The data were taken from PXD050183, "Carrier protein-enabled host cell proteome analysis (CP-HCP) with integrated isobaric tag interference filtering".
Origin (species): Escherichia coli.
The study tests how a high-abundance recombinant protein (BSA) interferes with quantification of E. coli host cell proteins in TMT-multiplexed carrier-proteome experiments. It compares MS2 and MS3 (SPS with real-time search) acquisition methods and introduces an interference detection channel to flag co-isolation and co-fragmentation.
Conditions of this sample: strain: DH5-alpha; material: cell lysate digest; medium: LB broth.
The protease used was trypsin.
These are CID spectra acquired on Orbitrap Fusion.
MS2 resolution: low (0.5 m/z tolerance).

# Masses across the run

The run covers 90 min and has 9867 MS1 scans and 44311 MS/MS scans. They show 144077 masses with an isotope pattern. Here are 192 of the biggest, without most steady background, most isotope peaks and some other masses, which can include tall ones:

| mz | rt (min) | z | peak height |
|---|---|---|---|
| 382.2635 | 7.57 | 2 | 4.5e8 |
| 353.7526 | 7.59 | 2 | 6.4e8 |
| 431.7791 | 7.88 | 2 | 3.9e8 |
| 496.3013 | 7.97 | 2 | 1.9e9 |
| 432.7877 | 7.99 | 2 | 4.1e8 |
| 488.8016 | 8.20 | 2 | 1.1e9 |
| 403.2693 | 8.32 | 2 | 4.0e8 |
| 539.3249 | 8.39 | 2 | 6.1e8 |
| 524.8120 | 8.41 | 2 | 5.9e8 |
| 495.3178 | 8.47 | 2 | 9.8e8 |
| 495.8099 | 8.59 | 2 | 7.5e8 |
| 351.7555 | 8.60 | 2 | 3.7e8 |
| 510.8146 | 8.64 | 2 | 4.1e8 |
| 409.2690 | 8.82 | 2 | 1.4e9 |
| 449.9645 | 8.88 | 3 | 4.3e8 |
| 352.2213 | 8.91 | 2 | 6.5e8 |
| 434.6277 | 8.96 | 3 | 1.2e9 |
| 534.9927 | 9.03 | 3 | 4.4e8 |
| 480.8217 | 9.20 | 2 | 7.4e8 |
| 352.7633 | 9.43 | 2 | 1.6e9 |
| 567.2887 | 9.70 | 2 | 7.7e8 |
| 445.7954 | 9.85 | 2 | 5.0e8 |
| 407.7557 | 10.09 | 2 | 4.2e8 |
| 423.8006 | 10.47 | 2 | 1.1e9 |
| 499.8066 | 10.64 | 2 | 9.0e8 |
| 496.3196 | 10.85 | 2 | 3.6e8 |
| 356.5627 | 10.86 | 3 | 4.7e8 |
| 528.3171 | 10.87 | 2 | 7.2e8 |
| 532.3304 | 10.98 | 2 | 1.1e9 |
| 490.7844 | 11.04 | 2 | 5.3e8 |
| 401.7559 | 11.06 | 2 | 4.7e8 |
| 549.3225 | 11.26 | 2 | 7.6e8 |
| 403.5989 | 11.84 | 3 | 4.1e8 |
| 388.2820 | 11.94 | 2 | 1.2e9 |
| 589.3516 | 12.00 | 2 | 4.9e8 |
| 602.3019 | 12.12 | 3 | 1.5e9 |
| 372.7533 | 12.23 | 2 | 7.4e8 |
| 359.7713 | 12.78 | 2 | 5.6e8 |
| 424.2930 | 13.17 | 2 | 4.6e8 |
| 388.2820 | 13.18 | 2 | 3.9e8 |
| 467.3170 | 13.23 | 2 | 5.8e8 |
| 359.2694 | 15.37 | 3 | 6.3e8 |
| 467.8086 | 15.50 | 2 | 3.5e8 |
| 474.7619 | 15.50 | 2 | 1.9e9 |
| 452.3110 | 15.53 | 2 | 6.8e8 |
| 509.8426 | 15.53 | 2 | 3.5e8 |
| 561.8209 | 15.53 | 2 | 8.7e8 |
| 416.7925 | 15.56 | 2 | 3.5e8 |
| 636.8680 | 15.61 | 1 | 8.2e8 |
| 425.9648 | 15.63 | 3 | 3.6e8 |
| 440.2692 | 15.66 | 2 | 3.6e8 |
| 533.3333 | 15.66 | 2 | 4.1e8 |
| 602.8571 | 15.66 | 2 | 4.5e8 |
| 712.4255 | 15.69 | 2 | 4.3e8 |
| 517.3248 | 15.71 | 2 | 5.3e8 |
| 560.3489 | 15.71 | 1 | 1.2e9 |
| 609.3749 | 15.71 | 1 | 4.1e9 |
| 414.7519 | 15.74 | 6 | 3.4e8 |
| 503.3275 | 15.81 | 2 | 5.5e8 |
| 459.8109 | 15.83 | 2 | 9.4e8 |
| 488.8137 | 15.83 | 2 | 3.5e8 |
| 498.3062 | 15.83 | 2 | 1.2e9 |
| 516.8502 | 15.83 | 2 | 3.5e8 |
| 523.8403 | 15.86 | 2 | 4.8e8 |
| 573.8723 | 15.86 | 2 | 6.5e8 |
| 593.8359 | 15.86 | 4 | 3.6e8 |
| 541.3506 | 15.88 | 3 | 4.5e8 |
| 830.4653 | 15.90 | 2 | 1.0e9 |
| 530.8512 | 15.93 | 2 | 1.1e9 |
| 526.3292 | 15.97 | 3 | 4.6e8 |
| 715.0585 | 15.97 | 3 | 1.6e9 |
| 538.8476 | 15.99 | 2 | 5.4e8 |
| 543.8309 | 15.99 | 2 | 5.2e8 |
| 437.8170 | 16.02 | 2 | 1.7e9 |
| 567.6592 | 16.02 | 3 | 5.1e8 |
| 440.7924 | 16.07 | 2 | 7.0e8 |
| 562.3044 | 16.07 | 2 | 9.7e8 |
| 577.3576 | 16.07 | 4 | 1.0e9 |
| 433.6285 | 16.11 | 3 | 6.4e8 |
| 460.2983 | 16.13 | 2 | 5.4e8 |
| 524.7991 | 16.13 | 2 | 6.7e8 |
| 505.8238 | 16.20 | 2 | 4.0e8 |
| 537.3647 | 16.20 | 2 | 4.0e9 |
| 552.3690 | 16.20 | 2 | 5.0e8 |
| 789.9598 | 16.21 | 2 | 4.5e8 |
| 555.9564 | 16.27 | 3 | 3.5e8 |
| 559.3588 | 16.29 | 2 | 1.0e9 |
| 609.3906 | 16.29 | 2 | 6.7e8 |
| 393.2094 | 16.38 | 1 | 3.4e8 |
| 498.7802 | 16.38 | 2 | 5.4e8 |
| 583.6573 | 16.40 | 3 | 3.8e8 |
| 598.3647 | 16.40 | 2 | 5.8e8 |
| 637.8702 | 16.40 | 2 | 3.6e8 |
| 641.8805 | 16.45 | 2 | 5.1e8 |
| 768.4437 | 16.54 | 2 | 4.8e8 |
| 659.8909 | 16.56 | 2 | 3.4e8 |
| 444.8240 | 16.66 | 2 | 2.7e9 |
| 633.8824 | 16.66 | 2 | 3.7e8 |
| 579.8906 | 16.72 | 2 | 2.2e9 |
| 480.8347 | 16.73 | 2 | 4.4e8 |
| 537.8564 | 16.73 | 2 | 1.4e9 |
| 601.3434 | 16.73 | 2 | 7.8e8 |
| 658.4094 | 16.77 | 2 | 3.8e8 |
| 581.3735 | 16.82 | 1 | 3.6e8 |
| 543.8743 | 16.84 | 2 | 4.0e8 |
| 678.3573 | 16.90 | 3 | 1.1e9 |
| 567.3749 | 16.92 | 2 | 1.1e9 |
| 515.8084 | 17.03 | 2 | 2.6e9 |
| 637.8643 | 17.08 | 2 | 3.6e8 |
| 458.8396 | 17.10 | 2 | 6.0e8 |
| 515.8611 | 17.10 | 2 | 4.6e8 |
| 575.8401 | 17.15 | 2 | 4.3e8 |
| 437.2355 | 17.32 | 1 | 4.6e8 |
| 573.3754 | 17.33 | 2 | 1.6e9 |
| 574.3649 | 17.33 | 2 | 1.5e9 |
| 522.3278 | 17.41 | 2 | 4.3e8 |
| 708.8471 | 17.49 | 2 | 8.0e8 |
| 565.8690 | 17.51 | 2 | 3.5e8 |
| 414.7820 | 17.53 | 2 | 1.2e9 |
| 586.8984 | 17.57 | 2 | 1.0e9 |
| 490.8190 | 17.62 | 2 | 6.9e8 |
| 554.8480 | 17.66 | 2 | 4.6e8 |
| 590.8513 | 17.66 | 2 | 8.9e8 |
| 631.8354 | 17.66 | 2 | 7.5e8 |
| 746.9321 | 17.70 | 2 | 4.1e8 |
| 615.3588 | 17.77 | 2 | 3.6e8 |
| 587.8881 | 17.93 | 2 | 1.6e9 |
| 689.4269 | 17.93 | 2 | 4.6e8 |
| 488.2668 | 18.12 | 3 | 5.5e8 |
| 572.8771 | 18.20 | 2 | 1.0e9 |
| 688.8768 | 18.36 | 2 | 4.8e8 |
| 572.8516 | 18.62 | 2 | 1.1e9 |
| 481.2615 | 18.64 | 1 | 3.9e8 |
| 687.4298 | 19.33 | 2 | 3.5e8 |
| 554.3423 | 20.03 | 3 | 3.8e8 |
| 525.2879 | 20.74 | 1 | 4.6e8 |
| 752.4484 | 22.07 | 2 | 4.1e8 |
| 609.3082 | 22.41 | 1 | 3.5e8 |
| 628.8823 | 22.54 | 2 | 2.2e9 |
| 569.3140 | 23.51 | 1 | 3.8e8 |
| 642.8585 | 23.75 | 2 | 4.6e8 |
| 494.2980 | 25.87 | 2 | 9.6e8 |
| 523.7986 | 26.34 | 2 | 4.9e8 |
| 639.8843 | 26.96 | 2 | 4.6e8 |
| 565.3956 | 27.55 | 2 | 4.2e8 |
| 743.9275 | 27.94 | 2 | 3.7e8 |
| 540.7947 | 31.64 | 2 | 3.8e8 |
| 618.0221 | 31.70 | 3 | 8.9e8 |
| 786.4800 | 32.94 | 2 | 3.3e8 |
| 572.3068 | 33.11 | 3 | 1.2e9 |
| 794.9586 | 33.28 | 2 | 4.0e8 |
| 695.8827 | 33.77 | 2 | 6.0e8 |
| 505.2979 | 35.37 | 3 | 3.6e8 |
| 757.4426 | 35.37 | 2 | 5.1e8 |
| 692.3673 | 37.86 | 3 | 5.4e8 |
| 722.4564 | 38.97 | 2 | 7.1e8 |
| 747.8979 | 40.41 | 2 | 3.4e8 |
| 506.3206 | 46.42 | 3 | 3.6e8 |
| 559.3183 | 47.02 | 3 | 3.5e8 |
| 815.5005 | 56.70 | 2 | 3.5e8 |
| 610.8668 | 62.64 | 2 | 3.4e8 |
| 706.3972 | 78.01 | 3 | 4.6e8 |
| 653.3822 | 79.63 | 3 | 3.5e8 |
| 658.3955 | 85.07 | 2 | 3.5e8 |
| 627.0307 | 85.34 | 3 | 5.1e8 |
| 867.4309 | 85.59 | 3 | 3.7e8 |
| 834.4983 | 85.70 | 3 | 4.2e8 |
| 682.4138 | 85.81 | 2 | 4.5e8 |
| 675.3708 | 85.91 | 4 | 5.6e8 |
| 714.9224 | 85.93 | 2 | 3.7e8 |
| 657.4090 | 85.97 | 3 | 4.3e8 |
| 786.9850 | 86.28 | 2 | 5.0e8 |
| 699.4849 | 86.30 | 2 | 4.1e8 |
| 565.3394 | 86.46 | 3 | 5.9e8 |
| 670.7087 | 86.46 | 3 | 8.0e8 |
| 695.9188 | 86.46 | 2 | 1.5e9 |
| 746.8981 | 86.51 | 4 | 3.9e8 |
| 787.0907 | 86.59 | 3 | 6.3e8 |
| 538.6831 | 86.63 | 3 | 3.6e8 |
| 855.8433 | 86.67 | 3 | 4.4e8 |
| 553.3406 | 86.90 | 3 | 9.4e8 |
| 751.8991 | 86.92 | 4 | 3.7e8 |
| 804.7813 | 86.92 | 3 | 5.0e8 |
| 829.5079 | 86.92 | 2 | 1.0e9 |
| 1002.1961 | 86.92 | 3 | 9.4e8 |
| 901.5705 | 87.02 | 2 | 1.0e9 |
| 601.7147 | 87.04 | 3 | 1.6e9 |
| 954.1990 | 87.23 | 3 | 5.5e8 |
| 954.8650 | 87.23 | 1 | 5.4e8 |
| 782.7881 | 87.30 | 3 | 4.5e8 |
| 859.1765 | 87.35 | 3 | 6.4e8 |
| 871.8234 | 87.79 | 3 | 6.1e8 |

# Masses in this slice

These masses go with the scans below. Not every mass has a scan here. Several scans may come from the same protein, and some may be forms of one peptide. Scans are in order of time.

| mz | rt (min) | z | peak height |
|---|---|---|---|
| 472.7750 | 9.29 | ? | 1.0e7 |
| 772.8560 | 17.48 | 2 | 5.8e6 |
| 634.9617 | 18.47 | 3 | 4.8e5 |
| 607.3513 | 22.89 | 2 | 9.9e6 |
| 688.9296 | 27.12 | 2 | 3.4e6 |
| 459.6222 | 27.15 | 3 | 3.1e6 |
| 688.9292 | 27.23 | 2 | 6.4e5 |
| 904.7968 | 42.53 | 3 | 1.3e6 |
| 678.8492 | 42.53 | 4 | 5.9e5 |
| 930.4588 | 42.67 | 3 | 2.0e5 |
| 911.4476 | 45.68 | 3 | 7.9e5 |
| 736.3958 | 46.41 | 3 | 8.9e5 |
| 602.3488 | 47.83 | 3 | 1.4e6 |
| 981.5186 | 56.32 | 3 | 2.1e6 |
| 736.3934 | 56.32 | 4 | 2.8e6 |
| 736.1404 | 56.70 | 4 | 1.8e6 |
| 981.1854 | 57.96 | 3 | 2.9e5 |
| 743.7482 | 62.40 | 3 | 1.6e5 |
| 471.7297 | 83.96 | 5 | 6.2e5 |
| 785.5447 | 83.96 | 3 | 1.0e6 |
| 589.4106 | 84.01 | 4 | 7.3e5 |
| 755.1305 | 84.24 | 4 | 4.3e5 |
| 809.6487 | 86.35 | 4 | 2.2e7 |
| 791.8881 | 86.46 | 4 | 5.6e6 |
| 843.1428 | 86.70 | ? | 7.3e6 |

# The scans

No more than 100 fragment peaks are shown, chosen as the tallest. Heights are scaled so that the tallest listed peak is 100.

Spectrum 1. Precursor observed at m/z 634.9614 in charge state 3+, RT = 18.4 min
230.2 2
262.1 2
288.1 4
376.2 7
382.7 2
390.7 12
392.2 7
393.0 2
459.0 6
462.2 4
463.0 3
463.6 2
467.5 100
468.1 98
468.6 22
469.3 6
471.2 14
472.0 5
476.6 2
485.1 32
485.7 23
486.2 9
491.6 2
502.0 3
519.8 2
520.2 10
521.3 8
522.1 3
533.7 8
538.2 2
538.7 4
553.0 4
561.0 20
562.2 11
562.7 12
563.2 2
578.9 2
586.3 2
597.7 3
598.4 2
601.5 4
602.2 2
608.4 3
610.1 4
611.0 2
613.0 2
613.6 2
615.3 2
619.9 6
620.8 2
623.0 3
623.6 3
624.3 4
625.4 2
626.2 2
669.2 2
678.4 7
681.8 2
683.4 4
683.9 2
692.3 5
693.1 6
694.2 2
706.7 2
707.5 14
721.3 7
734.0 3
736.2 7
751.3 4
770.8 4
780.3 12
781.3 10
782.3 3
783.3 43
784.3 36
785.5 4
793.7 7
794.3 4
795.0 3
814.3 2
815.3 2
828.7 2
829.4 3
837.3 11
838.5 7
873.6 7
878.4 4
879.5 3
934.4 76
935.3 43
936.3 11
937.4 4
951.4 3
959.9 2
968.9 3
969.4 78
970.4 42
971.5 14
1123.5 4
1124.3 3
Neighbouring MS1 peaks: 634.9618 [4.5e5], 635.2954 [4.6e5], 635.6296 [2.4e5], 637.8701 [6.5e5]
Suggested sequence: [TMT6plex]-AGYDM[Oxidation]WPGPYGSGGSR
Confidence: 99%
Protein: L-glyceraldehyde 3-phosphate reductase (gpr, Q46851)
What each peak is: 467.5 is y10²⁺ | 969.4 is b6 | 934.4 is y10 | 935.3 is y10 isotope | 783.3 is b5 | 970.4 is b6 isotope | 485.1 is b6²⁺ | 561.0 is y11²⁺ | 390.7 is y8²⁺ | 780.3 is y8 | 562.7 is b8²⁺ | 837.3 is y9 | 520.2 is y6 | 376.2 is y4 | 838.5 is y9 isotope | 1123.5 is b8 | 1124.3 is b8 isotope | 951.4 is b6-H2O | 262.1 is y2

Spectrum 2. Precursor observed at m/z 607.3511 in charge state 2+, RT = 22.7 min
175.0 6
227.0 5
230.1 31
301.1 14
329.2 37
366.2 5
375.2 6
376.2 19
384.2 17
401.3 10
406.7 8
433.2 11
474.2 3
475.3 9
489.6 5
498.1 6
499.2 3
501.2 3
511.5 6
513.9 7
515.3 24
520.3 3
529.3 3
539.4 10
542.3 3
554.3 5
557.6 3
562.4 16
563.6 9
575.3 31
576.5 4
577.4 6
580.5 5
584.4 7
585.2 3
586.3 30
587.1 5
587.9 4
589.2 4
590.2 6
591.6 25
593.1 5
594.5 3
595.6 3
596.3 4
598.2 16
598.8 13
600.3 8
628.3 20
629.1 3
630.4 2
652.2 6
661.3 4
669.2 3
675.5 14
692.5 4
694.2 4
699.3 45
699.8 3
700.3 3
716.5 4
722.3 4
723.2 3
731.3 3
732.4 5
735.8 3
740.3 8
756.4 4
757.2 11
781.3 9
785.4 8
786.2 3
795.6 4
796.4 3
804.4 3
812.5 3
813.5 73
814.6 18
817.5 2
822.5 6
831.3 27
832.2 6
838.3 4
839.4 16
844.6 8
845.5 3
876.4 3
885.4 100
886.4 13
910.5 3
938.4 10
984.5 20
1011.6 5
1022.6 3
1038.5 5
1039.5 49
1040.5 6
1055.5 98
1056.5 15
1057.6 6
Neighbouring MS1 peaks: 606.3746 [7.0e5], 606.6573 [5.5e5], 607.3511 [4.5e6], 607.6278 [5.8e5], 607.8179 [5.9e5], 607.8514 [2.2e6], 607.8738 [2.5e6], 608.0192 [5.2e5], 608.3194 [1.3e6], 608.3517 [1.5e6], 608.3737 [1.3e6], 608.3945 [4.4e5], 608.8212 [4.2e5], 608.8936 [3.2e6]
Suggested sequence: [TMT6plex]-VWLANPER
Confidence: 99%
Protein: L-glyceraldehyde 3-phosphate reductase (gpr, Q46851)
What each peak is: 885.4 is y7 | 813.5 is b5 | 1039.5 is b7 | 699.3 is y6 | 329.2 is b1 | 586.3 is y5 | 515.3 is y4 or b2 | 628.3 is b3 | 814.6 is b5 isotope | 384.2 is y3-NH3 | 598.2 is parent-H2O²⁺ | 301.1 is a1 | 886.4 is y7 isotope | 401.3 is y3 | 600.3 is a3 | 785.4 is a5 | 175.0 is y1 | 1040.5 is b7 isotope | 1011.6 is a7 | 587.1 is y5 isotope | 910.5 is b6 | 629.1 is b3 isotope | 1022.6 is b7-NH3

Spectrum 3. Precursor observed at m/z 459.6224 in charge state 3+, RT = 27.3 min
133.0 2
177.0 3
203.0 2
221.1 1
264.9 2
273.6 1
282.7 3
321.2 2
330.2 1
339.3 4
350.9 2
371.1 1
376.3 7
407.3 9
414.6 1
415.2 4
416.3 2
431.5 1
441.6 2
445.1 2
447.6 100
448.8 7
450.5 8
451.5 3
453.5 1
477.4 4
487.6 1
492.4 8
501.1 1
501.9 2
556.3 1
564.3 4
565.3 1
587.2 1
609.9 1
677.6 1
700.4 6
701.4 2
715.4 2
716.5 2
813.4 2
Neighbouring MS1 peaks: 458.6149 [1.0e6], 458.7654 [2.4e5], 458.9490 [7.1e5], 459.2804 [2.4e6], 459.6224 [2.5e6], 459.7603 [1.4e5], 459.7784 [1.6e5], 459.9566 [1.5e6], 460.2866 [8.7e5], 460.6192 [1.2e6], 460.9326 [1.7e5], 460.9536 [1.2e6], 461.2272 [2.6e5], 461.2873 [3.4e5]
Suggested sequence: [TMT6plex]-DELIISTK[TMT6plex]
Confidence: 90%
Protein: L-glyceraldehyde 3-phosphate reductase (gpr, Q46851)
What each peak is: 407.3 is b5²⁺ | 492.4 is b7-H2O²⁺ | 376.3 is y1 | 700.4 is b4 | 564.3 is y3 | 477.4 is y2 | 339.3 is y4²⁺ | 282.7 is y3²⁺ | 441.6 is b6-H2O²⁺ | 813.4 is b5 | 701.4 is b4 isotope | 565.3 is y3 isotope

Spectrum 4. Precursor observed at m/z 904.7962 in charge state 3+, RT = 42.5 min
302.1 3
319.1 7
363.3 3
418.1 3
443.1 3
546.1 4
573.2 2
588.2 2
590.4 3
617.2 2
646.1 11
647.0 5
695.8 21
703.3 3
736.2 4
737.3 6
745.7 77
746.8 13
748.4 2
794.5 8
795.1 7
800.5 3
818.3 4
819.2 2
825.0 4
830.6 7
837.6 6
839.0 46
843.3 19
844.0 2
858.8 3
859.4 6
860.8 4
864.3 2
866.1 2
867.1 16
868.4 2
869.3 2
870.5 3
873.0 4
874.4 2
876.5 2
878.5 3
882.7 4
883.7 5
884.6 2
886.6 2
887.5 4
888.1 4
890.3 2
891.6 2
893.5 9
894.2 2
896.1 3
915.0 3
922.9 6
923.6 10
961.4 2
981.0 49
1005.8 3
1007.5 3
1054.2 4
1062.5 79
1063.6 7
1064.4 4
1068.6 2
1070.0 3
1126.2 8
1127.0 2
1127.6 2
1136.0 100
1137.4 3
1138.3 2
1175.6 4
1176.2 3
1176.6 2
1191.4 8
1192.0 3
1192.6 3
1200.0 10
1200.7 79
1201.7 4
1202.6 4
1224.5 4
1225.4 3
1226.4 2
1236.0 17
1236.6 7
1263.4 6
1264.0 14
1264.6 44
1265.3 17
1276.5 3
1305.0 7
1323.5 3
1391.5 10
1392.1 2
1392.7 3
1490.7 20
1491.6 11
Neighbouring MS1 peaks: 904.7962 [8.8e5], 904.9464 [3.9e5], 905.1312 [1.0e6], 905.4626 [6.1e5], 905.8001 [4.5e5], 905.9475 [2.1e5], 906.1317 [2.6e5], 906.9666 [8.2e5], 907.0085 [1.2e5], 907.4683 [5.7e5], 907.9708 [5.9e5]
Suggested sequence: NAGAEFYDQEVVVDK[TMT6plex]DQLVTSR
Confidence: 99%
Protein: Protein/nucleic acid deglycase 2 (yhbO, P45470)
What each peak is: 1136.0 is y17²⁺ | 1062.5 is y16²⁺ | 981.0 is y15²⁺ | 1264.6 is y20²⁺ | 695.8 is y10²⁺ | 843.3 is y20³⁺ | 1236.0 is y19²⁺ | 867.1 is y21³⁺ | 646.1 is y9²⁺ | 1200.0 is y18²⁺ | 1191.4 is y18-H2O²⁺ | 1126.2 is b18²⁺ | 818.3 is y7 | 1224.5 is b11 | 443.1 is b5 | 363.3 is y3 | 1323.5 is b12 | 590.4 is b6 | 1225.4 is b11 isotope | 868.4 is b8 | 819.2 is y7 isotope

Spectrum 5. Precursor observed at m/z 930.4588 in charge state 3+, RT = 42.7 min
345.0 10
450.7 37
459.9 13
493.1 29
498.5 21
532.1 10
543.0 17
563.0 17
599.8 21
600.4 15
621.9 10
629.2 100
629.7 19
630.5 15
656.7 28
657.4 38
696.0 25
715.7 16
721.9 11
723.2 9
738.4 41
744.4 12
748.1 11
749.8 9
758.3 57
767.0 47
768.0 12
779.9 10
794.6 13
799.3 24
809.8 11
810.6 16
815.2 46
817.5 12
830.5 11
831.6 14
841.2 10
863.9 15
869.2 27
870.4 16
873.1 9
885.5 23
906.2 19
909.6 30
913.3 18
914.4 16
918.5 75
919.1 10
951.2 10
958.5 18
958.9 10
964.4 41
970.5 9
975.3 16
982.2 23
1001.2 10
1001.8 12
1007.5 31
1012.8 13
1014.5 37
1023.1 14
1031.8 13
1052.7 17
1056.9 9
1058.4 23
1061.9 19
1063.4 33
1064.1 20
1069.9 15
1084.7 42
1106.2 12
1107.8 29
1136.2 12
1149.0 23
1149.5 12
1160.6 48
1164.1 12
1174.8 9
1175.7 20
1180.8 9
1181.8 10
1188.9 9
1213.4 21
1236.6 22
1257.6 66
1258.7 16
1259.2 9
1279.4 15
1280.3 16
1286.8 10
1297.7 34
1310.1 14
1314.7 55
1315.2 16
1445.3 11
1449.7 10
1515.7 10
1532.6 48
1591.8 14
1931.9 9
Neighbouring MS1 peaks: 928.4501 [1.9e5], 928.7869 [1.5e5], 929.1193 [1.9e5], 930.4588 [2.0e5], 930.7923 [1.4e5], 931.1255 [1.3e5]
Suggested sequence: [TMT6plex]-GITHFDLANNYGPPPGSAEENFGR
Confidence: 99%
Protein: L-glyceraldehyde 3-phosphate reductase (gpr, Q46851)
What each peak is: 629.2 is y12²⁺ | 1257.6 is y12 | 1314.7 is y13 | 1160.6 is y11 | 1532.6 is b12 | 767.0 is b12²⁺ | 815.2 is b13²⁺ | 1084.7 is b8 or b19²⁺ | 738.4 is b11²⁺ | 450.7 is b6²⁺ | 1063.4 is y10 | 909.6 is y8 | 493.1 is y4 | 1149.0 is b20²⁺ | 599.8 is b9²⁺ | 543.0 is b8²⁺ | 1258.7 is y12 isotope | 863.9 is b14²⁺ | 1591.8 is y15

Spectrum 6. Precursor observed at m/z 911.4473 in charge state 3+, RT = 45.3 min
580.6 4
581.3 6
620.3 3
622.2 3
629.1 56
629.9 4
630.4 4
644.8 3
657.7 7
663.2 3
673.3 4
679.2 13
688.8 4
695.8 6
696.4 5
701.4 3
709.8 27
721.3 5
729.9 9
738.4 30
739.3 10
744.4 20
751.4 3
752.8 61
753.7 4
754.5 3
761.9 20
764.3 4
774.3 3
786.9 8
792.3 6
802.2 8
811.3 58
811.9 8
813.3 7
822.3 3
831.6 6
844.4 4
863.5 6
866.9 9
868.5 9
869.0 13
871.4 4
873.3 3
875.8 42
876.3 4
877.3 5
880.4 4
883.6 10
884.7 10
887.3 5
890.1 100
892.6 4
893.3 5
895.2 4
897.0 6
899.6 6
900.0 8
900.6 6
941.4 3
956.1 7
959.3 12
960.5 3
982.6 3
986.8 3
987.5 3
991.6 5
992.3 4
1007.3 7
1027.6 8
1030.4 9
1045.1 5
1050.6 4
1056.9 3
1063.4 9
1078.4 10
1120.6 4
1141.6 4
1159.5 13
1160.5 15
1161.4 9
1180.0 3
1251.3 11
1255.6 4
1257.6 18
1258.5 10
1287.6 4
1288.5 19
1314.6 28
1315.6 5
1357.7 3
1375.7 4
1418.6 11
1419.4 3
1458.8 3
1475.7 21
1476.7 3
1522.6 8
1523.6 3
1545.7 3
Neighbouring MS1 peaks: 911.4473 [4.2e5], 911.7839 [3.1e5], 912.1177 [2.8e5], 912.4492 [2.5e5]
Against scan 5, the neutral mass is about 57.03 Da lighter. Shared peaks include that scan's y10, y11, y12, y12²⁺ and y13. Moved by the same mass, divided by the ion's charge: that scan's b11²⁺ to 709.8 (b10²⁺ here), b12 to 1475.7 (b11 here), b12²⁺ to 738.4 (b11²⁺ here), b13²⁺ to 786.9 (b12²⁺ here), b20²⁺ to 1120.6 (b19²⁺ here).
Suggested sequence: [TMT6plex]-ITHFDLANNYGPPPGSAEENFGR
Confidence: 99%
Protein: L-glyceraldehyde 3-phosphate reductase (gpr, Q46851)
What each peak is: 629.1 is y12²⁺ | 738.4 is b11²⁺ | 1314.6 is y13 | 709.8 is b10²⁺ | 1475.7 is b11 | 1257.6 is y12 | 1160.5 is y11 | 1251.3 is b21²⁺ | 1418.6 is b10 | 1258.5 is y12 isotope | 1161.4 is y11 isotope | 1063.4 is y10 | 729.9 is b11-NH3²⁺ or b11-H2O²⁺ | 1027.6 is b7 | 786.9 is b12²⁺ | 956.1 is b16²⁺ | 581.3 is b3 | 991.6 is b17²⁺ | 1315.6 is y13 isotope | 1120.6 is b19²⁺ | 1255.6 is b9 | 1141.6 is b8 | 622.2 is y5 | 822.3 is y7 | 1476.7 is b11 isotope

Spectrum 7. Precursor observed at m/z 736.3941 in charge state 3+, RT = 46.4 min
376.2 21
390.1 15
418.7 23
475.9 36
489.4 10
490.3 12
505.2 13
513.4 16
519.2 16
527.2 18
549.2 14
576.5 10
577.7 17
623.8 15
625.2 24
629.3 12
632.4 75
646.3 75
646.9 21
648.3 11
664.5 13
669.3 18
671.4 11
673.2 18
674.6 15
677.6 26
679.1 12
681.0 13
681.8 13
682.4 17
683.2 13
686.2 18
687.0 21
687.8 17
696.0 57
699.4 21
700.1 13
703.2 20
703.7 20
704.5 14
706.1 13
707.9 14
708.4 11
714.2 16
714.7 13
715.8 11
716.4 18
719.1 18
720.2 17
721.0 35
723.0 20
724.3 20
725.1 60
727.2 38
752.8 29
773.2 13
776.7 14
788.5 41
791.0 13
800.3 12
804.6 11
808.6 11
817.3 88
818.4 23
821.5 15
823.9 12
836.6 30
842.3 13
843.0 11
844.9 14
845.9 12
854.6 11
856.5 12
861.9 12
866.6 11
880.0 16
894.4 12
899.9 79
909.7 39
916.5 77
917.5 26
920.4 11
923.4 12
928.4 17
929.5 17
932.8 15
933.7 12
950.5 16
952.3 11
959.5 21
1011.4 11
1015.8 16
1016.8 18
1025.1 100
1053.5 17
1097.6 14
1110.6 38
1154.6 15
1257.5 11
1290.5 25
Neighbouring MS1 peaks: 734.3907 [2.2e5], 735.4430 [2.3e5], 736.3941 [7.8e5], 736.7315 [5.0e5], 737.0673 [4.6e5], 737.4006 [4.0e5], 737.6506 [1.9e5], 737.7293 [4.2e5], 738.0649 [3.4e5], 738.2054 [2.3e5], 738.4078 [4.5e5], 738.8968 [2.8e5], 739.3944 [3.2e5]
Suggested sequence: [TMT6plex]-LGLWHNFGHVNALESQR
Confidence: 99%
Protein: L-glyceraldehyde 3-phosphate reductase (gpr, Q46851)
What each peak is: 817.3 is y7 | 916.5 is y8 | 632.4 is y5 | 646.3 is b9²⁺ | 696.0 is b10²⁺ | 788.5 is b12²⁺ | 909.7 is b14²⁺ | 1110.6 is y10 | 475.9 is b6²⁺ | 836.6 is b5 | 752.8 is b11²⁺ | 917.5 is y8 isotope | 818.4 is y7 isotope | 699.4 is b4 | 527.2 is y9²⁺ | 1053.5 is y9 | 950.5 is b6 | 513.4 is b3 | 519.2 is y4 | 1154.6 is b8 | 390.1 is y3 | 844.9 is b13²⁺ | 1097.6 is b7 | 629.3 is y11²⁺ | 1257.5 is y11

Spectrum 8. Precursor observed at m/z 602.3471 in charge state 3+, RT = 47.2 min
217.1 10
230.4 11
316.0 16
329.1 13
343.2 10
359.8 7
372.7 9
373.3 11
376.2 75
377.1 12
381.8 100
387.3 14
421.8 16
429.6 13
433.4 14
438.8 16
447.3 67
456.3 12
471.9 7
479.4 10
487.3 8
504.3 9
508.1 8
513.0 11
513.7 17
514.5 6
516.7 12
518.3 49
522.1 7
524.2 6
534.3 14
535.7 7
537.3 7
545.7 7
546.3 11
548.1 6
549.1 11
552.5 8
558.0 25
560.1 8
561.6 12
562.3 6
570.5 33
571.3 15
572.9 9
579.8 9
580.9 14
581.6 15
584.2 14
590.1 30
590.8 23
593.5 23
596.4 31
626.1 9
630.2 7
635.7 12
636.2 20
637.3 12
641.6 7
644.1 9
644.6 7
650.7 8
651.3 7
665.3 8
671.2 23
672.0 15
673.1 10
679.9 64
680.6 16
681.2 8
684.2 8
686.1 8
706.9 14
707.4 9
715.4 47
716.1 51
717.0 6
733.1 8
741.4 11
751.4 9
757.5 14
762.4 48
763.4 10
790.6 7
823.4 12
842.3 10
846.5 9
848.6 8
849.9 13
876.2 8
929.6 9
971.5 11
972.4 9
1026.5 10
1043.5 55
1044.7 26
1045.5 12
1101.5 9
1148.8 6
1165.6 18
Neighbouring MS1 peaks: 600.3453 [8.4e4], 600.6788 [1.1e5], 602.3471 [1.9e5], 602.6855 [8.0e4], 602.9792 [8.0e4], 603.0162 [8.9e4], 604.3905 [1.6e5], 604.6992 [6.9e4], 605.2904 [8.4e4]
Suggested sequence: [TMT6plex]-VPTVDTSNPFAAK[TMT6plex]
Confidence: 99%
Protein: Probable phosphoribulokinase (prkB, P0AEX5)
What each peak is: 381.8 is y5²⁺ | 376.2 is y1 | 447.3 is y2 | 679.9 is b11²⁺ | 1043.5 is b8 | 518.3 is y3 | 762.4 is y5 | 715.4 is b12²⁺ | 570.5 is b9²⁺ | 596.4 is parent-H2O³⁺ | 590.1 is y9²⁺ | 1044.7 is b8 isotope | 438.8 is y6²⁺ | 421.8 is b6²⁺ | 456.3 is b7-H2O²⁺ | 377.1 is y1 isotope | 741.4 is b5 | 842.3 is b6 | 763.4 is y5 isotope | 665.3 is y4

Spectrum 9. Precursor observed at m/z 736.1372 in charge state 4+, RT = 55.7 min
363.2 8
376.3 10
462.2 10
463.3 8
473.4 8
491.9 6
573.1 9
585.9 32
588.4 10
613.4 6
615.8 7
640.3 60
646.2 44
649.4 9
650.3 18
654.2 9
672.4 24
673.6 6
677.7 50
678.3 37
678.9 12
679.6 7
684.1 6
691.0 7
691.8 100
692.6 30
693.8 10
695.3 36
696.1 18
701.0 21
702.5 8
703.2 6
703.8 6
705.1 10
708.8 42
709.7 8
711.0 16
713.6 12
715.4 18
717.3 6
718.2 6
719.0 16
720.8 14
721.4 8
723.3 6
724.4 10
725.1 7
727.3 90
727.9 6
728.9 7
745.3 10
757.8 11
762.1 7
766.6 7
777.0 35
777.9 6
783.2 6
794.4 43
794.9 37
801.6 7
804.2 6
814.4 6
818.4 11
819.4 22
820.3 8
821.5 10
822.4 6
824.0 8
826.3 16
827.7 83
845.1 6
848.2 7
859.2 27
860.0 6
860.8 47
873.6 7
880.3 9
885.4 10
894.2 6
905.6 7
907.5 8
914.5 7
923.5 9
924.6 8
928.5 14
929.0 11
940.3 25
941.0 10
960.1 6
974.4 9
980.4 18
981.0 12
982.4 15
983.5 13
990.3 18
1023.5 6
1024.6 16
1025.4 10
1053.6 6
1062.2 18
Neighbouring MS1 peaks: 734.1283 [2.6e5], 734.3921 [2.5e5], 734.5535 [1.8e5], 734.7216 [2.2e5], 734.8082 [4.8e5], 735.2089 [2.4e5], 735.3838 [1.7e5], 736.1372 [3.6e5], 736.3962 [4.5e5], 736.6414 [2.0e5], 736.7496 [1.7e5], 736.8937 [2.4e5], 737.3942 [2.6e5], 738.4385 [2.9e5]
Against scan 4, this peptide measures about 229.15 Da heavier. Recurring here: that scan's y3, y7, y9²⁺ and y16²⁺. Moved by the same mass: scan 4's b5 to 672.4, b6 to 819.4.
Suggested sequence: [TMT6plex]-NAGAEFYDQEVVVDK[TMT6plex]DQLVTSR
Confidence: 99%
Protein: Protein/nucleic acid deglycase 2 (yhbO, P45470)
What each peak is: 727.3 is b11²⁺ | 646.2 is y9²⁺ | 794.4 is y12²⁺ | 777.0 is b12²⁺ | 859.2 is y13²⁺ | 672.4 is b5 | 819.4 is b6 | 1062.2 is y16²⁺ | 826.3 is b13²⁺ | 982.4 is b7 | 818.4 is y7 | 462.2 is y4 | 745.3 is y11²⁺ | 820.3 is b6 isotope | 363.2 is y3

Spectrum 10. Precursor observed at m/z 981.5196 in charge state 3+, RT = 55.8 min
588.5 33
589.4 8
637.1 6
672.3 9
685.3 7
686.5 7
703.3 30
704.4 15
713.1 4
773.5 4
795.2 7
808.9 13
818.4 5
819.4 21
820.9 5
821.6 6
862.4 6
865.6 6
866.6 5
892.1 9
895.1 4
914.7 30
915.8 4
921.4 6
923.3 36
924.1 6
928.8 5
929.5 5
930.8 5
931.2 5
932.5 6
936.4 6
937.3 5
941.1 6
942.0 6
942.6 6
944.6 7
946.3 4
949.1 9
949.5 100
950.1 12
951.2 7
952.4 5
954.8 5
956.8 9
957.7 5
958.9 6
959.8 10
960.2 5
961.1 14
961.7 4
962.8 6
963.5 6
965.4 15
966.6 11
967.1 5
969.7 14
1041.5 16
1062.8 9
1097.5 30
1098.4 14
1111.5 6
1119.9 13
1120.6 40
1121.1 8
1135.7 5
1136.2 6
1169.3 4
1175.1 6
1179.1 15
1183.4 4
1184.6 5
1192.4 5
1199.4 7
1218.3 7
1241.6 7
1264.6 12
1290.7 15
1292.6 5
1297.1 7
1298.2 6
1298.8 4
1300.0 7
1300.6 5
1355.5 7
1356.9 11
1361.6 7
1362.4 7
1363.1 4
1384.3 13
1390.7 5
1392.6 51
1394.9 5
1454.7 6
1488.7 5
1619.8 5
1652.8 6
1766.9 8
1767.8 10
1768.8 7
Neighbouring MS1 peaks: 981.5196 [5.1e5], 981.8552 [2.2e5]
Compared with scan 9, this peptide measures about 1.02 Da heavier. Shared peaks include that scan's b5, b6 and y7.
Suggested sequence: [TMT6plex]-NAGAEFYDQ[Deamidated]EVVVDK[TMT6plex]DQLVTSR
Confidence: 90%
Other candidates: [TMT6plex]-NAGAEFYDQEVVVDK[TMT6plex]DQLVTSR isolated at M+1 (prob. 5%)
A deamidated peptide is hard to tell from a heavier isotope of the unmodified one.
Protein: Protein/nucleic acid deglycase 2 (yhbO, P45470)
What each peak is under the best match: 1120.6 is b16²⁺ | 923.3 is y14²⁺ | 588.5 is y8²⁺ | 1097.5 is b8 | 703.3 is y6 | 819.4 is b6 | 704.4 is y6 isotope | 1290.7 is y9 | 965.4 is b7-NH3 | 1098.4 is b8 isotope | 1264.6 is y20²⁺ | 966.6 is b7-NH3 isotope | 1767.8 is b14 | 1062.8 is y16²⁺ | 672.3 is b5 | 1768.8 is b14 isotope | 1355.5 is b10 | 1454.7 is b11 | 1652.8 is b13 | 1136.2 is y17²⁺ | 1488.7 is y11 | 818.4 is y7 | 1184.6 is b17²⁺

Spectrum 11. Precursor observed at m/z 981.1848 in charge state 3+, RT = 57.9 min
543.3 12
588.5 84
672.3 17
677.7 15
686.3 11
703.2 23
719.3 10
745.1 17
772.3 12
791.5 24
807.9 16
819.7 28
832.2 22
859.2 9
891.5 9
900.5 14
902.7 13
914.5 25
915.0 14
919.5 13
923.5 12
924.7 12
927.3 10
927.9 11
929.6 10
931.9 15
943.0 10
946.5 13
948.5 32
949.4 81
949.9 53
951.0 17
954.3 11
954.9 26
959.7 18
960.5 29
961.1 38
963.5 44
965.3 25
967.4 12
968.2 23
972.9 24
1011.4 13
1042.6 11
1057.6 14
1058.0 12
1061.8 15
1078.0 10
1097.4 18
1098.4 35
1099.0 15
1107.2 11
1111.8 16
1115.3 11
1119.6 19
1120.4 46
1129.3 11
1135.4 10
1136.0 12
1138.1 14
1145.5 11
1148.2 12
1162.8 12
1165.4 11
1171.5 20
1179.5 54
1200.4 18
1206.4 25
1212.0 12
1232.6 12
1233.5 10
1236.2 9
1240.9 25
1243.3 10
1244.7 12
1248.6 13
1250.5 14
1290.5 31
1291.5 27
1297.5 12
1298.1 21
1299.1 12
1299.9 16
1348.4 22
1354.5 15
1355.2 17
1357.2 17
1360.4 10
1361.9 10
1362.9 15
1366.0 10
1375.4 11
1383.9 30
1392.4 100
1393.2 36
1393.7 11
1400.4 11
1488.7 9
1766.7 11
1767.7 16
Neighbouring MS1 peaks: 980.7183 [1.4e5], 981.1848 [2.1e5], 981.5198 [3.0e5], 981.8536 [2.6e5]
Same neutral mass as scan 9, at another charge, but 2 min later. Shared peaks include that scan's b5, y11²⁺ and y13²⁺.
Suggested sequence: [TMT6plex]-NAGAEFYDQEVVVDK[TMT6plex]DQLVTSR
Confidence: 99%
Protein: Protein/nucleic acid deglycase 2 (yhbO, P45470)
What each peak is: 588.5 is y8²⁺ | 1120.4 is b16²⁺ | 1290.5 is y9 | 1383.9 is b21²⁺ | 1291.5 is y9 isotope | 965.3 is b7-NH3 | 703.2 is y6 | 1097.4 is b8 | 672.3 is b5 | 745.1 is y11²⁺ | 1354.5 is b10 | 543.3 is b4 | 1766.7 is b14 | 1135.4 is y17²⁺ | 859.2 is y13²⁺ | 1488.7 is y11

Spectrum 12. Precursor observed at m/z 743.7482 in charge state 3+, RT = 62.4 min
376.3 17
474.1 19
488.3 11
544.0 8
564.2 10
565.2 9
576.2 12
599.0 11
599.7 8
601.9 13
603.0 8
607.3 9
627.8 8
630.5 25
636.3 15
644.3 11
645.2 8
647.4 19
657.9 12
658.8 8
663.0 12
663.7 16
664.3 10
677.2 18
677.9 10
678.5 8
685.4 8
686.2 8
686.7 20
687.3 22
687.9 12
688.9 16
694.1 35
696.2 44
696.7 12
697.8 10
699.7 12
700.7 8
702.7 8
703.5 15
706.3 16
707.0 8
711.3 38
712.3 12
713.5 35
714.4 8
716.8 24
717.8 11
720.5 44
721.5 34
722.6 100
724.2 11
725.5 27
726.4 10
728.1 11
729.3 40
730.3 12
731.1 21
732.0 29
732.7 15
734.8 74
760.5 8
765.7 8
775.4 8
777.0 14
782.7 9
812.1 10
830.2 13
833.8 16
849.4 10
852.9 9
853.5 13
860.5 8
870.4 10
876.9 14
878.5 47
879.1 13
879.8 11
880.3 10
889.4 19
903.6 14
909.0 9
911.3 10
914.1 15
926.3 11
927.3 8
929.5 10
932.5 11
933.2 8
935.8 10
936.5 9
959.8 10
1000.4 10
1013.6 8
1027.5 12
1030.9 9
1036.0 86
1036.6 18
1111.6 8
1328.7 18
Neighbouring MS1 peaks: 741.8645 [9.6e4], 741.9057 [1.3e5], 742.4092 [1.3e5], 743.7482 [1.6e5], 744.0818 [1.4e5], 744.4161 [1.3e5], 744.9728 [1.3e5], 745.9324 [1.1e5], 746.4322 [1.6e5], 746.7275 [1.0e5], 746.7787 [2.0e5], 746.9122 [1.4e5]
Suggested sequence: [TMT6plex]-EDFAAYRDELIISTK[TMT6plex]
Confidence: 99%
Protein: L-glyceraldehyde 3-phosphate reductase (gpr, Q46851)
What each peak is: 878.5 is y13²⁺ | 720.5 is b10²⁺ | 711.3 is b10-H2O²⁺ | 474.1 is b2 | 677.2 is y4 | 376.3 is y1 | 663.7 is b9²⁺ | 777.0 is b11²⁺ | 903.6 is y6 | 876.9 is b13²⁺ | 926.3 is b6 | 564.2 is y3 | 935.8 is y14²⁺ | 927.3 is b6 isotope | 599.7 is b8²⁺

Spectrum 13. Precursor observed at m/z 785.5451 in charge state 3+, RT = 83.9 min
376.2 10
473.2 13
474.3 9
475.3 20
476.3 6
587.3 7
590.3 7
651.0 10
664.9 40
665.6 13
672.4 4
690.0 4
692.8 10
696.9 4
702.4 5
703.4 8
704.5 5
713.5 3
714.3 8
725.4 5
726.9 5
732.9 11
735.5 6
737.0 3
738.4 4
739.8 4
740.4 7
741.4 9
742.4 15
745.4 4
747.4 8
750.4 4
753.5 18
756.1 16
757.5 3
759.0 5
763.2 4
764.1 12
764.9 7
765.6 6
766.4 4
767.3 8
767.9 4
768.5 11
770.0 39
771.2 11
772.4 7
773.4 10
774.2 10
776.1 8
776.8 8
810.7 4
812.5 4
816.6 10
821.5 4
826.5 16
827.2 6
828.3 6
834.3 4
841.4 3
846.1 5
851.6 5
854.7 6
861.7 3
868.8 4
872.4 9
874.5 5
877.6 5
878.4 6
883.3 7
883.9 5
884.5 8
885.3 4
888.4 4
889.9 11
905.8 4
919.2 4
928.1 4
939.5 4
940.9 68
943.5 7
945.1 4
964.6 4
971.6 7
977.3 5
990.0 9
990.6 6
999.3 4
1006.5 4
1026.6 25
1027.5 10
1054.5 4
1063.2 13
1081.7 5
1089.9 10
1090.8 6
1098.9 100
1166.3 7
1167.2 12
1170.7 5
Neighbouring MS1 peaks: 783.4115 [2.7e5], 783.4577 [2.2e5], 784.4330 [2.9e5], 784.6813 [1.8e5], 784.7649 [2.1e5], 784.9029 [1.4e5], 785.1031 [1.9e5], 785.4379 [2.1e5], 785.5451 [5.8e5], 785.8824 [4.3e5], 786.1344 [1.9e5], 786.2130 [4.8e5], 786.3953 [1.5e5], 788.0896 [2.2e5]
Suggested sequence: [TMT6plex]-K[TMT6plex]LTAVK[TMT6plex]PIIIDVK[TMT6plex]
Confidence: 99%
Protein: Protein/nucleic acid deglycase 2 (yhbO, P45470)
What each peak is: 940.9 is b11²⁺ | 664.9 is b6²⁺ | 770.0 is b8²⁺ | 1026.6 is y7 | 475.3 is y2 | 826.5 is b9²⁺ | 742.4 is y9²⁺ | 768.5 is y10-H2O²⁺ | 1027.5 is y7 isotope | 816.6 is y5 | 773.4 is a3 | 376.2 is y1 | 692.8 is y8²⁺ | 990.0 is b12²⁺ | 872.4 is b4 | 703.4 is y4 | 971.6 is b5 | 587.3 is b1 | 476.3 is y2 isotope

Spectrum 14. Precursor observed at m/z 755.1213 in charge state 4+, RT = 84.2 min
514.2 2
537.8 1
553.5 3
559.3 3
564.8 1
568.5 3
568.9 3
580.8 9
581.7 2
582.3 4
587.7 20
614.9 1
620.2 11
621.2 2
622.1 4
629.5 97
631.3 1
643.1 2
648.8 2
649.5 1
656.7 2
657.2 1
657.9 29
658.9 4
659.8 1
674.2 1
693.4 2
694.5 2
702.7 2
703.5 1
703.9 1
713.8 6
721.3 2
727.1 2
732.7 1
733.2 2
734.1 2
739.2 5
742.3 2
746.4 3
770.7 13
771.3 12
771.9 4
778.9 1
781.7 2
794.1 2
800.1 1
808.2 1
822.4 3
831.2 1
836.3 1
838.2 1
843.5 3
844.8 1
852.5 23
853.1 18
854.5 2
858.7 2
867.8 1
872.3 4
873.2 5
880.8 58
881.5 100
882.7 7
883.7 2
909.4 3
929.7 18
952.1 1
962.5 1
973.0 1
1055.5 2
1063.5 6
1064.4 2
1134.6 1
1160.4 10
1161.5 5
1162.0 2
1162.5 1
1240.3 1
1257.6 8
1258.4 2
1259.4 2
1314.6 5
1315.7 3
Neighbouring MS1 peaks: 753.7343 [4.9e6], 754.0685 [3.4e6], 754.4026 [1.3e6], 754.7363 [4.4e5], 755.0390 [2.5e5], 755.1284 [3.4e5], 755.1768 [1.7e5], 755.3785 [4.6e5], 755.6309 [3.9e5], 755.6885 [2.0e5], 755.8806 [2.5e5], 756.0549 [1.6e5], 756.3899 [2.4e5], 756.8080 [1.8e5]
Compared with scan 5, the neutral mass is about 228.10 Da heavier. Recurring here: that scan's y8, y10, y11, y12, y12²⁺ and y13. Shifted by that mass, divided by the ion's charge: scan 5's b9²⁺ to 713.8 (b11²⁺ here), b11²⁺ to 852.5 (b13²⁺ here), b12²⁺ to 880.8 (b14²⁺ here), b13²⁺ to 929.7 (b15²⁺ here).
Suggested sequence: [TMT6plex]-DLGITHFDLANNYGPPPGSAEENFGR
Confidence: 99%
Protein: L-glyceraldehyde 3-phosphate reductase (gpr, Q46851)
What each peak is: 629.5 is y12²⁺ | 880.8 is b14²⁺ | 657.9 is y13²⁺ | 852.5 is b13²⁺ | 929.7 is b15²⁺ | 770.7 is b12²⁺ | 1160.4 is y11 | 580.8 is y11²⁺ | 1257.6 is y12 | 1063.5 is y10 | 713.8 is b11²⁺ | 1314.6 is y13 | 1161.5 is y11 isotope | 739.2 is y14²⁺ | 843.5 is b13-H2O²⁺ | 822.4 is y7 | 1315.7 is y13 isotope | 909.4 is y8 | 1064.4 is y10 isotope | 1258.4 is y12 isotope

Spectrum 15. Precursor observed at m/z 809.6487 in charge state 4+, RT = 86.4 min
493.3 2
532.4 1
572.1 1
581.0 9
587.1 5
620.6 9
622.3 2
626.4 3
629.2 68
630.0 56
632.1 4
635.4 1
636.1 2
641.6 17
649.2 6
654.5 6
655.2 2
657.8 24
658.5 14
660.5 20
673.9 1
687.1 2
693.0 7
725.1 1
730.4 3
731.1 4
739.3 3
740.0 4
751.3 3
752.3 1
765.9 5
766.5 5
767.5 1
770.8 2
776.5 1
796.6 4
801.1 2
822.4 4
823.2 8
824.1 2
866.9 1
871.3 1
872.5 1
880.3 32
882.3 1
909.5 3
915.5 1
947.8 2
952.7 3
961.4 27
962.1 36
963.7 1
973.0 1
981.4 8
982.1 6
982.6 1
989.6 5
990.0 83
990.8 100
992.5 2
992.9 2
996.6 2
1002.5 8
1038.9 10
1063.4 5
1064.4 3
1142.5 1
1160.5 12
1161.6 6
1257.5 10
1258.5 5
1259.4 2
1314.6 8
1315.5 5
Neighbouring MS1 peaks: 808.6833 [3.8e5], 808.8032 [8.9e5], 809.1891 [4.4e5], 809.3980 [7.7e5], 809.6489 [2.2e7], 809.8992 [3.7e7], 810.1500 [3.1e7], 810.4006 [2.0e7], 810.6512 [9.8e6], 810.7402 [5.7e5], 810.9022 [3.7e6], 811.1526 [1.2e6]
Compared with scan 14, the neutral mass is about 218.11 Da heavier. The peaks in common include that scan's y10, y11, y11²⁺, y12, y12²⁺, y13, y13²⁺ and y14²⁺. Moved by the same mass, divided by the ion's charge: scan 14's b12²⁺ to 880.3 (b14²⁺ here), b13²⁺ to 961.4 (b15²⁺ here), b14²⁺ to 990.0 (b16²⁺ here), b15²⁺ to 1038.9 (b17²⁺ here).
Suggested sequence: [TMT6plex]-AFDLGITHFDLANNYGPPPGSAEENFGR
Confidence: 99%
Protein: L-glyceraldehyde 3-phosphate reductase (gpr, Q46851)
What each peak is: 990.0 is b16²⁺ | 629.2 is y12²⁺ | 880.3 is b14²⁺ | 961.4 is b15²⁺ | 657.8 is y13²⁺ | 1160.5 is y11 | 1038.9 is b17²⁺ | 1257.5 is y12 | 581.0 is y11²⁺ | 981.4 is b16-H2O²⁺ or b16-NH3²⁺ | 1314.6 is y13 | 1161.6 is y11 isotope | 1315.5 is y13 isotope | 1063.4 is y10 | 765.9 is b12²⁺ | 1258.5 is y12 isotope | 796.6 is y15²⁺ | 822.4 is y7 | 739.3 is y14²⁺ | 751.3 is y6 | 909.5 is y8 | 1064.4 is y10 isotope | 622.3 is y5 | 752.3 is y6 isotope

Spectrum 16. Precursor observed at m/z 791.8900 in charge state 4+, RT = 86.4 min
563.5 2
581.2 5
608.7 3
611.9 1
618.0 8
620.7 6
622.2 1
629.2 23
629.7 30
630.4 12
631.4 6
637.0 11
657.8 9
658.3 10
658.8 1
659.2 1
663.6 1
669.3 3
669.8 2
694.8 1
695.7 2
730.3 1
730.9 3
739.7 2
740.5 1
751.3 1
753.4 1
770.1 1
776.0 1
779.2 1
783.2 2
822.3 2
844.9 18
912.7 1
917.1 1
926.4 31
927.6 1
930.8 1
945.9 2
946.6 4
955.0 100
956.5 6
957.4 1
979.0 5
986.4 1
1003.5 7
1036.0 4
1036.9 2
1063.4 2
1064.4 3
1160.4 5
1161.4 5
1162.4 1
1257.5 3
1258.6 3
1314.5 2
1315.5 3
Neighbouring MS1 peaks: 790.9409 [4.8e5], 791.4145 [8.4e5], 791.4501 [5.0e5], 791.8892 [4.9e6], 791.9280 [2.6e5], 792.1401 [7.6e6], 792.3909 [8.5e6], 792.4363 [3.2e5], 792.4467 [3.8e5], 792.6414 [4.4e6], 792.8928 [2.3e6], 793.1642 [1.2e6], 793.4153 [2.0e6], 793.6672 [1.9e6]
Compared with scan 15, this peptide measures about 71.03 Da lighter. The peaks in common include that scan's y10, y13 and y13²⁺.
Suggested sequence: [TMT6plex]-FDLGITHFDLANNYGPPPGSAEENFGR
Confidence: 90%
Protein: L-glyceraldehyde 3-phosphate reductase (gpr, Q46851)
What each peak is: 926.4 is b14²⁺ | 629.2 is y12²⁺ or b9-H2O²⁺ | 657.8 is y13²⁺ | 1314.5 is y13 | 1063.4 is y10

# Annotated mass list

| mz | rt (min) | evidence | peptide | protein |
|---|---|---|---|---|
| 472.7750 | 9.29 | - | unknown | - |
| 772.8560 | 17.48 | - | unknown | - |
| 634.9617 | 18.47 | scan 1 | [TMT6plex]-AGYDM[Oxidation]WPGPYGSGGSR | gpr |
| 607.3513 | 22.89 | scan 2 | [TMT6plex]-VWLANPER | gpr |
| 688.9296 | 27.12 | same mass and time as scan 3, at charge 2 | [TMT6plex]-DELIISTK[TMT6plex] | gpr |
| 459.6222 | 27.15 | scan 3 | [TMT6plex]-DELIISTK[TMT6plex] | gpr |
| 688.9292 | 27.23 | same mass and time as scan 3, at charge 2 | [TMT6plex]-DELIISTK[TMT6plex] | gpr |
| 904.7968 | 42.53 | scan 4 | NAGAEFYDQEVVVDK[TMT6plex]DQLVTSR | yhbO |
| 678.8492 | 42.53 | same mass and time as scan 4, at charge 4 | NAGAEFYDQEVVVDK[TMT6plex]DQLVTSR | yhbO |
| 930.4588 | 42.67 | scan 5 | [TMT6plex]-GITHFDLANNYGPPPGSAEENFGR | gpr |
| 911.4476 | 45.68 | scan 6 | [TMT6plex]-ITHFDLANNYGPPPGSAEENFGR | gpr |
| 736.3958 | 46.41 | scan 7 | [TMT6plex]-LGLWHNFGHVNALESQR | gpr |
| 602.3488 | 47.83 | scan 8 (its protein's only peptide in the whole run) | [TMT6plex]-VPTVDTSNPFAAK[TMT6plex] | prkB (rests on one peptide) |
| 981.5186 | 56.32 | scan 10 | [TMT6plex]-NAGAEFYDQ[Deamidated]EVVVDK[TMT6plex]DQLVTSR | yhbO |
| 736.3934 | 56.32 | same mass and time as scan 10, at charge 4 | [TMT6plex]-NAGAEFYDQ[Deamidated]EVVVDK[TMT6plex]DQLVTSR | yhbO |
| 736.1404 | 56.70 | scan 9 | [TMT6plex]-NAGAEFYDQEVVVDK[TMT6plex]DQLVTSR | yhbO |
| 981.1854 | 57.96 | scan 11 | [TMT6plex]-NAGAEFYDQEVVVDK[TMT6plex]DQLVTSR | yhbO |
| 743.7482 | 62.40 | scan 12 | [TMT6plex]-EDFAAYRDELIISTK[TMT6plex] | gpr |
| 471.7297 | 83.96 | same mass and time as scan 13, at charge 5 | [TMT6plex]-K[TMT6plex]LTAVK[TMT6plex]PIIIDVK[TMT6plex] | yhbO |
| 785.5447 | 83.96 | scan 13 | [TMT6plex]-K[TMT6plex]LTAVK[TMT6plex]PIIIDVK[TMT6plex] | yhbO |
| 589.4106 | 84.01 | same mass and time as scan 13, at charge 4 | [TMT6plex]-K[TMT6plex]LTAVK[TMT6plex]PIIIDVK[TMT6plex] | yhbO |
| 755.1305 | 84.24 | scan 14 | [TMT6plex]-DLGITHFDLANNYGPPPGSAEENFGR | gpr |
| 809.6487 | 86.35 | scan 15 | [TMT6plex]-AFDLGITHFDLANNYGPPPGSAEENFGR | gpr |
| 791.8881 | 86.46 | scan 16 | [TMT6plex]-FDLGITHFDLANNYGPPPGSAEENFGR | gpr |
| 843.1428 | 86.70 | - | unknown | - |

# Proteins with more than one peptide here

- Scans 1, 2, 3, 5, 6, 7, 12, 14, 15 and 16: 10 peptides of L-glyceraldehyde 3-phosphate reductase (gpr, Q46851). These scans cover residues 2-9, 30-46, 52-79 and 83-113 of its 346 residues.
- Scans 4, 9, 10, 11 and 13: 2 peptides of Protein/nucleic acid deglycase 2 (yhbO, P45470). These scans cover residues 120-154 of its 172 residues.